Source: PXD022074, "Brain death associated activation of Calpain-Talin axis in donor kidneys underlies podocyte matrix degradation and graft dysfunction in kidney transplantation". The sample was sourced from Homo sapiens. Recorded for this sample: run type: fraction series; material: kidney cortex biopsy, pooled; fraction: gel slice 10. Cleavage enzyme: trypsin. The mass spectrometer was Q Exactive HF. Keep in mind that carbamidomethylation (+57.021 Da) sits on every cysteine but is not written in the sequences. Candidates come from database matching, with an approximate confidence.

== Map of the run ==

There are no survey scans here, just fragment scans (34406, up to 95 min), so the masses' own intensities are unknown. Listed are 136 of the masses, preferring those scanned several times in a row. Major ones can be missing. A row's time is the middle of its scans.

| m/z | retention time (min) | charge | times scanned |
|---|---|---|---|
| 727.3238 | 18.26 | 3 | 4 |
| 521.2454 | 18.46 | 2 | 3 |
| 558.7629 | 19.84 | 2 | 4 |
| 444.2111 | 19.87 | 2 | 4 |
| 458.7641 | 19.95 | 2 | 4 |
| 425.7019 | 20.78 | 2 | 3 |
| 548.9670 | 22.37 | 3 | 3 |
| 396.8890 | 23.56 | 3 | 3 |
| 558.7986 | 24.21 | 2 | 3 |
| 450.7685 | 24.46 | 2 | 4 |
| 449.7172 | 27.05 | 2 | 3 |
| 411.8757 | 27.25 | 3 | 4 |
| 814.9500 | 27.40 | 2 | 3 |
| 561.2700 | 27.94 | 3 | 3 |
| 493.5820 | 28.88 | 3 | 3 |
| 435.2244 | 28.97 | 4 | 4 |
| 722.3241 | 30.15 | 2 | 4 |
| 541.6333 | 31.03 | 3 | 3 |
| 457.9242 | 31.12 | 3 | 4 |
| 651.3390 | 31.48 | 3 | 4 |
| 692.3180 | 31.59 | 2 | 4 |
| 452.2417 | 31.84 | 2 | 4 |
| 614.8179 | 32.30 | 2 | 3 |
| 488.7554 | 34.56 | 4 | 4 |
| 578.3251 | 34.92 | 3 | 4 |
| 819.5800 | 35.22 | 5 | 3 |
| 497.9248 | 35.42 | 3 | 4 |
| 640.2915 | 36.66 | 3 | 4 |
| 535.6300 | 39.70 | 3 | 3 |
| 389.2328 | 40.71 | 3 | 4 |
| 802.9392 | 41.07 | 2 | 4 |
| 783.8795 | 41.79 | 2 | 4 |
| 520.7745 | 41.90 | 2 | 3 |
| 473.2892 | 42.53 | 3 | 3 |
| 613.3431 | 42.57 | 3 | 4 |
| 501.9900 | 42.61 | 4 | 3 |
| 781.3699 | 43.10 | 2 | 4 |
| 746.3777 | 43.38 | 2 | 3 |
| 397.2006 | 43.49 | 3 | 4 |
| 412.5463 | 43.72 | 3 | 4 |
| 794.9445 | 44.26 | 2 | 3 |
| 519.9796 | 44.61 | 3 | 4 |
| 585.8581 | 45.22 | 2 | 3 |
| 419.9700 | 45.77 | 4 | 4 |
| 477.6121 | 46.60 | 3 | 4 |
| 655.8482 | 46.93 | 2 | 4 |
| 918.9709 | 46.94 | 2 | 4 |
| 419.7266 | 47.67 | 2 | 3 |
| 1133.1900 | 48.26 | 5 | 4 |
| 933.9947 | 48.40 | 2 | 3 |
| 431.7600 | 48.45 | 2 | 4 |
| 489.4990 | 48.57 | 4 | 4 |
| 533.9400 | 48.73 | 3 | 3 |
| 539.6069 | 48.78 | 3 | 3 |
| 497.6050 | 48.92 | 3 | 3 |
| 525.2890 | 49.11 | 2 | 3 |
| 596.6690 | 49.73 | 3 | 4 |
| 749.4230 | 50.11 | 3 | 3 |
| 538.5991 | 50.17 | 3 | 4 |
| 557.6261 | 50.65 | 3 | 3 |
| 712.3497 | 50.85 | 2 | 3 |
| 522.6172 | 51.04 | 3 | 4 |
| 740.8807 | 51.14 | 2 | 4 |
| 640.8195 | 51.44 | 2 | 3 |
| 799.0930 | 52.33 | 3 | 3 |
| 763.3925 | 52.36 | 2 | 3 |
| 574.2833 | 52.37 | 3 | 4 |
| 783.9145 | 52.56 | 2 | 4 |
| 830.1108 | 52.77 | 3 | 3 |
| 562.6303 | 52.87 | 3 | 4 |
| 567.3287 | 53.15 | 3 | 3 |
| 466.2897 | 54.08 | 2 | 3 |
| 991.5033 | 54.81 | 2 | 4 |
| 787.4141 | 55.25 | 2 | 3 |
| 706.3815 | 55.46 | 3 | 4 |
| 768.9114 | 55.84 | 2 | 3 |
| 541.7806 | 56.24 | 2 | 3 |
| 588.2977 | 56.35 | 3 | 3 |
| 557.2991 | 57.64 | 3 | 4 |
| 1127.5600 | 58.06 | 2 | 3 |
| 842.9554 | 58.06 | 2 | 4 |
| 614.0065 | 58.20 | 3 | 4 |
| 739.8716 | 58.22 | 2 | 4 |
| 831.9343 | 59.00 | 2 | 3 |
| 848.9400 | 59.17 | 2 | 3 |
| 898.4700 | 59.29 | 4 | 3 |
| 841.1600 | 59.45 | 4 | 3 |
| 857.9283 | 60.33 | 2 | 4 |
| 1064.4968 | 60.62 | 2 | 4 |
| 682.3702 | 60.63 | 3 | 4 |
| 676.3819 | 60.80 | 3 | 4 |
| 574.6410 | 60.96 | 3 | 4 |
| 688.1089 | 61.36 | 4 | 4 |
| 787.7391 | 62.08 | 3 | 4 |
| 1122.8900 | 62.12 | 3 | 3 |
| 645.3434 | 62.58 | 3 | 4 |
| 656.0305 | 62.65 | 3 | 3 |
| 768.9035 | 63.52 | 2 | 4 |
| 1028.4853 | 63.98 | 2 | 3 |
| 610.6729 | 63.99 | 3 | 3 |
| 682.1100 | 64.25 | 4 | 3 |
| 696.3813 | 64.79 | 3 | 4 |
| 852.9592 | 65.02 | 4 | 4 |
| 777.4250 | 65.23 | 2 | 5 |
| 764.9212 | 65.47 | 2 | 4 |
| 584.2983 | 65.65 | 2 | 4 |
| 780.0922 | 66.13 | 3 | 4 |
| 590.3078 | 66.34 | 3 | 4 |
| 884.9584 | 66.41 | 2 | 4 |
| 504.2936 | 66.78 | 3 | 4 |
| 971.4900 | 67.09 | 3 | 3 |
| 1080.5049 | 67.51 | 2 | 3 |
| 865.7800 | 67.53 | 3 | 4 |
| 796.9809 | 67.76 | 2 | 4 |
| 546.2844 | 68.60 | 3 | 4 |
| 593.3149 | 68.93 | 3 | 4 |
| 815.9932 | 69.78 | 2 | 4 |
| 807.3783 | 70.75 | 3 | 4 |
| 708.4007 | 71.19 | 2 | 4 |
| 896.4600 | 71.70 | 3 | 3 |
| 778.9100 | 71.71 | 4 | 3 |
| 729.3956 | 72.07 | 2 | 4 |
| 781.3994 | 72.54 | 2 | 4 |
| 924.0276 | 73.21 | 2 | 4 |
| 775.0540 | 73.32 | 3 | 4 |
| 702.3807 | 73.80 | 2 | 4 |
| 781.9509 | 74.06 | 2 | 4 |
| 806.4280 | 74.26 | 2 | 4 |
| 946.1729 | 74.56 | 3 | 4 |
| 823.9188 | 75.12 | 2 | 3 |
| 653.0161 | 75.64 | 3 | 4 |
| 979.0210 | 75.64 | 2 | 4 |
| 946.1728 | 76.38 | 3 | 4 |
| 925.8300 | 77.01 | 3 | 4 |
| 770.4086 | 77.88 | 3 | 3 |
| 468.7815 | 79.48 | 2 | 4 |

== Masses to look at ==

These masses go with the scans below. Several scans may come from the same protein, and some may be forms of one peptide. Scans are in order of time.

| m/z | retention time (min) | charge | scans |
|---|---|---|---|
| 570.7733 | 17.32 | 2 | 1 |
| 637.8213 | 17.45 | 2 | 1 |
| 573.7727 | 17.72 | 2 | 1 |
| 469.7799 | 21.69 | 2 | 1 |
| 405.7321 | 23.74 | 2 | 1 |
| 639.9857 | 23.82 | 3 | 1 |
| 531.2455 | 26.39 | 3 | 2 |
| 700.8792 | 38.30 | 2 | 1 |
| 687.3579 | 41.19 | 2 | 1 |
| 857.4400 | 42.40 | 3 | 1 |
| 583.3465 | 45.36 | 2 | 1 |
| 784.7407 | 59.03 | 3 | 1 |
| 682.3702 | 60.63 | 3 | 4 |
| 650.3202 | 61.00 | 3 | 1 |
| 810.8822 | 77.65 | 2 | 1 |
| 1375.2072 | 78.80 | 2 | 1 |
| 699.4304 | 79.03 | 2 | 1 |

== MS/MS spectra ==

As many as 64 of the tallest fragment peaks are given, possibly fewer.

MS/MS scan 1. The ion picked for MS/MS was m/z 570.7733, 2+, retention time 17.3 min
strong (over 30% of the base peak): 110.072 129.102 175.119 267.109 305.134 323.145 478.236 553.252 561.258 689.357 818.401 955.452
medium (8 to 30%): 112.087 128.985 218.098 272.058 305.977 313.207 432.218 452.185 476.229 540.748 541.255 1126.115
Fragment ions:
175.119,y1 +R
432.218,y4 +AAD
561.258,y5 +E
689.357,y6 +K
818.401,y7 +E
955.452,y8 +H
478.236,y8++
323.145,b3 +GQH
452.185,b4 +E
305.134,b3-H2O
267.109,internal HE
110.072,imm H
112.087,imm R-NH3
Candidate sequences:
1. GQHEKEAADR (99%)
From: PC4 and SFRS1-interacting protein (PSIP1, O75475)

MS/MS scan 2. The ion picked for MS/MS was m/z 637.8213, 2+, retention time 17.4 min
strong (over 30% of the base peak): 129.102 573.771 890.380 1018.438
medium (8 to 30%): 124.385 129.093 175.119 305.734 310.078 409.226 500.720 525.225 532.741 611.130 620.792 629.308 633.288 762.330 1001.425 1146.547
Fragment ions:
175.119,y1 +R
633.288,y5
762.330,y6 +E
890.380,y7 +Q
1018.438,y8 +Q
1146.547,y9 +K
573.771,y9++
1001.425,y8-NH3
500.720,y8-H2O++
629.308,parent-NH3++
Candidate sequences:
1. KKQQEEEAER (99%)
From: Unconventional myosin-VI (MYO6, Q9UM54)

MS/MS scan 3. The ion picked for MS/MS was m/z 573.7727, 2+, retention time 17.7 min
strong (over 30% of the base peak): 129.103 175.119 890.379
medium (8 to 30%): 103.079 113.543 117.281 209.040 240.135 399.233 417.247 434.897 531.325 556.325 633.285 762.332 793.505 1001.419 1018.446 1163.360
Compared with scan 2, the neutral mass is about 128.10 Da lighter. Shared peaks include that scan's y1, y5, y6, y7 and y8.
Fragment ions:
175.119,y1 +R
633.285,y5
762.332,y6 +E
890.379,y7 +Q
1018.446,y8 +Q
1001.419,y8-NH3
240.135,b2-NH3
Candidate sequences:
1. KQQEEEAER (99%)
From: Unconventional myosin-VI (MYO6, Q9UM54)

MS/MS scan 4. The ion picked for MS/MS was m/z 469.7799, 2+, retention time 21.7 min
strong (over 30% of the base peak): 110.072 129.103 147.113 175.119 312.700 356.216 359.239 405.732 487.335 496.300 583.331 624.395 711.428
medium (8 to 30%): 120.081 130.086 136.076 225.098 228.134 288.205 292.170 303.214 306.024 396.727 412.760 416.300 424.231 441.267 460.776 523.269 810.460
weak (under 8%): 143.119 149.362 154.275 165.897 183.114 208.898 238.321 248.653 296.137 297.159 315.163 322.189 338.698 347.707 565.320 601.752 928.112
Fragment ions:
147.113,y1 +K
303.214,y2 +R
416.300,y3 +L
487.335,y4 +A
624.395,y5 +H
312.700,y5++
711.428,y6 +S
356.216,y6++
412.760,y7++ +L
441.267,y8++ +G
228.134,b3 +GGL
315.163,b4 +S
523.269,b6 +HA
396.727,b8++ +LR
129.103,y1-H2O
130.086,y1-NH3
347.707,y6-NH3++
297.159,b4-H2O
460.776,parent-H2O++
225.098,internal SH
296.137,internal SHA
322.189,internal HAL
110.072,imm H
Candidate sequences:
1. GGLSHALRK (99%)
From: TBC1 domain family member 15 (TBC1D15, Q8TC07)

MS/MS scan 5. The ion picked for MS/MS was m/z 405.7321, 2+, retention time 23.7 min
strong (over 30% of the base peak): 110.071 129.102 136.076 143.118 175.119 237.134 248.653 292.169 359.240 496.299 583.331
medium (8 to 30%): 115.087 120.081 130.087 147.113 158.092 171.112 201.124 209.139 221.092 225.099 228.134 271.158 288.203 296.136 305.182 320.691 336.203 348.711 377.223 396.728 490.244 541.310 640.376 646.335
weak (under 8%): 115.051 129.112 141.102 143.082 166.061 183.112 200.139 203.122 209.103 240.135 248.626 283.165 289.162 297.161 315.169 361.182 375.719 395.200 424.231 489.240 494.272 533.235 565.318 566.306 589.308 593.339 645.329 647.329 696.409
Compared with scan 4, this peptide measures about 128.10 Da lighter. Shared peaks include that scan's b3 and b4. Shifted by that mass, divided by the ion's charge: that scan's y2 to 175.119 (y1 here), y3 to 288.203 (y2 here), y4 to 359.240 (y3 here), y5 to 496.299 (y4 here), y5++ to 248.653 (y4++ here).
Fragment ions:
175.119,y1 +R
288.203,y2 +L
359.240,y3 +A
496.299,y4 +H
248.653,y4++
583.331,y5 +S
292.169,y5++
696.409,y6 +L
348.711,y6++
377.223,y7++ +G
115.051,b2 +GG
228.134,b3 +L
315.169,b4 +S
158.092,y1-NH3
565.318,y5-H2O
566.306,y5-NH3
283.165,y5-H2O++
200.139,a3
396.728,parent-H2O++
143.118,internal GL-CO
171.112,internal GL
183.112,internal LS-H2O
201.124,internal LS
209.103,internal HA
225.099,internal SH
296.136,internal SHA
395.200,internal GLSH
110.071,imm H
129.112,imm R
Candidate sequences:
1. GGLSHALR (99%)
From: TBC1 domain family member 15 (TBC1D15, Q8TC07)

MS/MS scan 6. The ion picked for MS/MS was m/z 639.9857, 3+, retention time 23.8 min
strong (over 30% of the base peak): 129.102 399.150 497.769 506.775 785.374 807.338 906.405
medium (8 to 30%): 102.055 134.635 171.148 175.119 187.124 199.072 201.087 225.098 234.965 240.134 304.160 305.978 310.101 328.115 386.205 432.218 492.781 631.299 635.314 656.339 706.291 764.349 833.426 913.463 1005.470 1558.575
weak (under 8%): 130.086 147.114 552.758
Fragment ions:
175.119,y1 +R
304.160,y2 +E
432.218,y3 +Q
706.291,y5 +NC
807.338,y6 +T
906.405,y7 +V
1005.470,y8 +V
656.339,b5
785.374,b6 +E
913.463,b7 +K
506.775,b8++ +V
497.769,b8-H2O++
386.205,internal QEK
102.055,imm E
Candidate sequences:
1. LREEQEKVVTNCQER (99%)
From: Unconventional prefoldin RPB5 interactor 1 (URI1, O94763)

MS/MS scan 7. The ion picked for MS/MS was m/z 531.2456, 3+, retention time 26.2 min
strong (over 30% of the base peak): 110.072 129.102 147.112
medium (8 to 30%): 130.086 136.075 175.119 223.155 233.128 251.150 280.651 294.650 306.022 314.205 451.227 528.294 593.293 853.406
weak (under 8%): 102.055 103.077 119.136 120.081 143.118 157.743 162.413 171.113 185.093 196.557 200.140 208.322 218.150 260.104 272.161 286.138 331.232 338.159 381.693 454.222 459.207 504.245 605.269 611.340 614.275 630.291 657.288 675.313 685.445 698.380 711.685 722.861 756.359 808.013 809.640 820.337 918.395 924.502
Fragment ions:
147.112,y1 +K
657.288,y5
459.207,y7++ +PY
251.150,b2 +HL
451.227,b4 +AE
294.650,b5++ +H
675.313,b6 +S
338.159,b6++
614.275,b10++
129.102,y1-H2O
130.086,y1-NH3
593.293,y5-CH4SO
756.359,y6-CH4SO
853.406,y7-CH4SO
605.269,b10-H2O++
223.155,a2
185.093,internal SP
102.055,imm E
110.072,imm H
136.075,imm Y
Candidate sequences:
1. HLAEHSPYYEAM[+15.9949]K (98%)
From: Heat shock protein 75 kDa, mitochondrial (TRAP1, Q12931)

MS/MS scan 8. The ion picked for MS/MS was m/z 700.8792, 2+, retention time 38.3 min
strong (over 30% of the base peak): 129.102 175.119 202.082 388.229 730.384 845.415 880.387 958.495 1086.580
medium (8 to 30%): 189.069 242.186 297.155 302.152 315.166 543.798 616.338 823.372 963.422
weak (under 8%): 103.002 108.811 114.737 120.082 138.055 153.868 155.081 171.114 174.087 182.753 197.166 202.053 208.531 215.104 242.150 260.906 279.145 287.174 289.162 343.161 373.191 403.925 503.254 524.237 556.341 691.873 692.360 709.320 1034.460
Fragment ions:
175.119,y1 +R
289.162,y2 +N
388.229,y3 +V
503.254,y4 +D
616.338,y5 +L
730.384,y6 +N
845.415,y7 +D
958.495,y8 +I
1086.580,y9 +K
543.798,y9++
202.082,b2 +NS
315.166,b3 +L
556.341,b5 +KI
297.155,b3-H2O
174.087,a2
287.174,a3
691.873,parent-H2O++
692.360,parent-NH3++
215.104,internal DV
242.186,internal LK
343.161,internal IDN
Candidate sequences:
1. NSLKIDNLDVNR (99%)
From: PC4 and SFRS1-interacting protein (PSIP1, O75475)

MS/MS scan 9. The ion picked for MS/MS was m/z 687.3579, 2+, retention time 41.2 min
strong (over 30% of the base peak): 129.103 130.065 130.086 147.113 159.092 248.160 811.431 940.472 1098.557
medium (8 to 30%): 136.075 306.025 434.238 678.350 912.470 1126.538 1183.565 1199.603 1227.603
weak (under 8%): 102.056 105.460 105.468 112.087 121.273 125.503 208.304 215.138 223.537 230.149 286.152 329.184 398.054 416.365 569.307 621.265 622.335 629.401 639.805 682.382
Fragment ions:
147.113,y1 +K
248.160,y2 +T
434.238,y3 +W
286.152,b2 +RE
569.307,b5 +PVS
682.382,b6 +L
811.431,b7 +E
940.472,b8 +E
1126.538,b9 +W
1227.603,b10 +T
129.103,y1-H2O
130.086,y1-NH3
230.149,y2-H2O
1199.603,y10-H2O
1098.557,a9
678.350,parent-H2O++
102.056,imm E
112.087,imm R-NH3
159.092,imm W
Candidate sequences:
1. REPVSLEEWTK (99%)
From: TBC1 domain family member 15 (TBC1D15, Q8TC07)

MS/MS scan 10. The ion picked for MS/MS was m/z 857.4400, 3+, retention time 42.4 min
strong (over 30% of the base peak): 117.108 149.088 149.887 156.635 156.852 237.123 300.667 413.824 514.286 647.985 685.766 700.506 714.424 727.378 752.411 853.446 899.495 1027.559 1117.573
Fragment ions:
714.424,y7
899.495,y10 +GGA
1027.559,y12 +GA
514.286,y12++
727.378,y16++
1117.573,b10
237.123,a2
Candidate sequences:
1. YTPAYAHLVTPAEEGAGGAGLGPSKR (60%)
2. something unlisted (40%)
From: Peroxisomal targeting signal 1 receptor (PEX5, P50542), if the peptide is right

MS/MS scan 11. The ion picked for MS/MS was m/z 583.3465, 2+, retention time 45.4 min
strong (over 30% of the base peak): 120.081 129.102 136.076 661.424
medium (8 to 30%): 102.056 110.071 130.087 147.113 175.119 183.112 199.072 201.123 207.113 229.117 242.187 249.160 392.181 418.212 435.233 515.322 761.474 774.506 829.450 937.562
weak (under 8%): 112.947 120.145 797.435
Fragment ions:
147.113,y1 +K
661.424,y6
774.506,y7 +L
937.562,y8 +Y
229.117,b2 +LD
392.181,b3 +Y
129.102,y1-H2O
130.087,y1-NH3
201.123,a2
242.187,internal LK
136.076,imm Y
Candidate sequences:
1. LDYLSSLKVK (85%)
2. something unlisted (15%)
From: Amino acid transporter heavy chain SLC3A2 (SLC3A2, P08195)

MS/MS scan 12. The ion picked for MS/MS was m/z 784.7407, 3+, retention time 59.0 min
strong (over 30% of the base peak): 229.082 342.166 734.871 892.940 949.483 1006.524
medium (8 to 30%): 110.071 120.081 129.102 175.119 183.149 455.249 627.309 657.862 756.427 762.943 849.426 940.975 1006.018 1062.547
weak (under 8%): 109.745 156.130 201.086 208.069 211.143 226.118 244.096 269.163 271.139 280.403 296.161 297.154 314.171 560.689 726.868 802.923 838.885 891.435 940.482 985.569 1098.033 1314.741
Fragment ions:
175.119,y1 +R
734.871,y13++
849.426,y15++ +TQ
892.940,y16++ +S
949.483,y17++ +L
1006.018,y18++ +L
229.082,b2 +[+42.0106]-AD
342.166,b3 +L
455.249,b4 +L
726.868,b13++
940.482,y17-H2O++
940.975,y17-NH3++
201.086,a2
314.171,a3
183.149,internal PL-CO
211.143,internal PL
226.118,internal QP
1006.524,y18++ isotope
Candidate sequences:
1. [+42.0106]-ADLLLSTQPGREEGSPLELER (30%)
2. something unlisted (70%)
From: Amino acid transporter heavy chain SLC3A2 (SLC3A2, P08195), if the peptide is right

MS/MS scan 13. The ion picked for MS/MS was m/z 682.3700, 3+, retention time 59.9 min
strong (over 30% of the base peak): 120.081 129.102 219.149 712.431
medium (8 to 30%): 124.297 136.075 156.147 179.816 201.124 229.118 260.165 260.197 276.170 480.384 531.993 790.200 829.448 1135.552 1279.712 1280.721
Fragment ions: nothing assigned
Candidate sequences: no reliable match

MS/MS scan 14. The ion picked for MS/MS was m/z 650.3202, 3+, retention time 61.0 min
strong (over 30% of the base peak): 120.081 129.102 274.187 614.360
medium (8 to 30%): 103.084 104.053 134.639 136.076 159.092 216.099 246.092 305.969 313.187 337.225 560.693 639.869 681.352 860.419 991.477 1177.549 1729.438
Fragment ions:
274.187,y2 +VR
614.360,y5 +PKD
860.419,y7 +MD
991.477,y8 +M
1177.549,y9 +W
681.352,y11++ +AI
246.092,b2 +MN
216.099,internal NT
313.187,internal LQA
104.053,imm M
159.092,imm W
Candidate sequences:
1. MNTLQAIWMMDPKDVR (90%)
From: Heat shock protein 75 kDa, mitochondrial (TRAP1, Q12931)

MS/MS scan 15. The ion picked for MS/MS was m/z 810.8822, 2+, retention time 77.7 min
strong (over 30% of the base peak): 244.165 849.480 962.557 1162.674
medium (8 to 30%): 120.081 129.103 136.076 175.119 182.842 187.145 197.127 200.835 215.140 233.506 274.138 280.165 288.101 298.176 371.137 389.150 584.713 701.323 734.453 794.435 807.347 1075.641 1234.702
Fragment ions:
244.165,y2 +PK
807.347,y6
288.101,b2 +[+42.0106]-MN
389.150,b3 +T
701.323,b6 +LQA
129.103,y1-H2O
371.137,b3-H2O
Candidate sequences:
1. [+42.0106]-MNTLQAIWMMDPK (40%)
2. something unlisted (60%)
From: Heat shock protein 75 kDa, mitochondrial (TRAP1, Q12931), if the peptide is right

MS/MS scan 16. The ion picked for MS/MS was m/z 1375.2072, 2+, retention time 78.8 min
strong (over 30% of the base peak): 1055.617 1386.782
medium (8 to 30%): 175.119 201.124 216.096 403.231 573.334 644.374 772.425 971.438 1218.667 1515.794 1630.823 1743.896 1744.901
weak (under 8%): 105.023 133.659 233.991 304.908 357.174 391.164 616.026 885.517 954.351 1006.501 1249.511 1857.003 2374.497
Fragment ions:
175.119,y1 +R
403.231,y3 +LD
573.334,y5 +GL
644.374,y6 +A
772.425,y7 +Q
885.517,y8 +I
1055.617,y10 +GL
1218.667,y11 +Y
1386.782,y13 +PA
1515.794,y14 +E
1630.823,y15 +D
1743.896,y16 +L
1857.003,y17 +L
201.124,b2 +SL
1006.501,b9
216.096,internal SQ
357.174,internal ENL
1744.901,y16 isotope
Candidate sequences:
1. SLSQSFENLLDEPAYGLIQAGLLDR (99%)
From: TBC1 domain family member 15 (TBC1D15, Q8TC07)

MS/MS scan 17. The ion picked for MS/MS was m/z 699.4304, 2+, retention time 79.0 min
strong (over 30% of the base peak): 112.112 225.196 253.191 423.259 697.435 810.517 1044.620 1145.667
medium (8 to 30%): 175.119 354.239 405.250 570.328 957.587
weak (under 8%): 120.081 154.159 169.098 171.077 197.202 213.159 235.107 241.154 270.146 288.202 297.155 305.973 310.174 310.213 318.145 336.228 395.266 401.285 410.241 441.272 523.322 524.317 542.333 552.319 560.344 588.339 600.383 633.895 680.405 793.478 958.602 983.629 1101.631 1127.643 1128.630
Fragment ions:
175.119,y1 +R
288.202,y2 +L
401.285,y3 +L
600.383,y5 +AQ
697.435,y6 +P
810.517,y7 +L
957.587,y8 +F
1044.620,y9 +S
1145.667,y10 +T
253.191,b2 +[+26.0157]-LL
354.239,b3 +T
441.272,b4 +S
588.339,b5 +F
680.405,y6-NH3
1128.630,y10-NH3
336.228,b3-H2O
423.259,b4-H2O
570.328,b5-H2O
112.112,a1
225.196,a2
560.344,a5
169.098,internal PA
235.107,internal SF
297.155,internal PAQ
410.241,internal LPAQ
523.322,internal PAQLL
120.081,imm F
Candidate sequences:
1. [+26.0157]-LLTSFLPAQLLR (80%)
2. something unlisted (20%)
From: Amino acid transporter heavy chain SLC3A2 (SLC3A2, P08195), if the peptide is right

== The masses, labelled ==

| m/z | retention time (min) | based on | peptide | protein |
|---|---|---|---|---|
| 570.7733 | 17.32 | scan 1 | GQHEKEAADR | PSIP1 |
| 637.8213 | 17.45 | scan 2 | KKQQEEEAER | MYO6 |
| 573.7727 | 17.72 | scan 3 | KQQEEEAER | MYO6 |
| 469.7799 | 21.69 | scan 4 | GGLSHALRK | TBC1D15 |
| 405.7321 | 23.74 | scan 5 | GGLSHALR | TBC1D15 |
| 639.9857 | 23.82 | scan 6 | LREEQEKVVTNCQER | URI1 |
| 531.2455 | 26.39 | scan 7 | HLAEHSPYYEAM[+15.9949]K | TRAP1 |
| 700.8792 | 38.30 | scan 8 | NSLKIDNLDVNR | PSIP1 |
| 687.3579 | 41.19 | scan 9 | REPVSLEEWTK | TBC1D15 |
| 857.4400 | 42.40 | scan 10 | YTPAYAHLVTPAEEGAGGAGLGPSKR (uncertain) | PEX5, if the peptide is right |
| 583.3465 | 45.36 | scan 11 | LDYLSSLKVK | SLC3A2 |
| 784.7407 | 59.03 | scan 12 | [+42.0106]-ADLLLSTQPGREEGSPLELER (only a guess) | SLC3A2, if the peptide is right |
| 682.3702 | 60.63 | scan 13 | no label | - |
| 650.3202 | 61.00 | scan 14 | MNTLQAIWMMDPKDVR | TRAP1 |
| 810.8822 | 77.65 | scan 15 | [+42.0106]-MNTLQAIWMMDPK (only a guess) | TRAP1, if the peptide is right |
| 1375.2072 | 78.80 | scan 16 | SLSQSFENLLDEPAYGLIQAGLLDR | TBC1D15 |
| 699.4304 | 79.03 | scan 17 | [+26.0157]-LLTSFLPAQLLR (uncertain) | SLC3A2, if the peptide is right |

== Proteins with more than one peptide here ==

- Scans 1 and 8: 2 peptides of PC4 and SFRS1-interacting protein (PSIP1, O75475). These scans cover residues 305-314 and 361-372 of its 530 residues.
- Scans 2 and 3: 2 peptides of Unconventional myosin-VI (MYO6, Q9UM54). These scans cover residues 916-925 of its 1294 residues.
- Scans 4, 5, 9 and 16: 4 peptides of TBC1 domain family member 15 (TBC1D15, Q8TC07). These scans cover residues 201-225, 314-324 and 345-353 of its 691 residues.
- Scans 7 and 14: 2 peptides of Heat shock protein 75 kDa, mitochondrial (TRAP1, Q12931). These scans cover residues 292-307 and 506-518 of its 704 residues. Scan 15 may belong here too.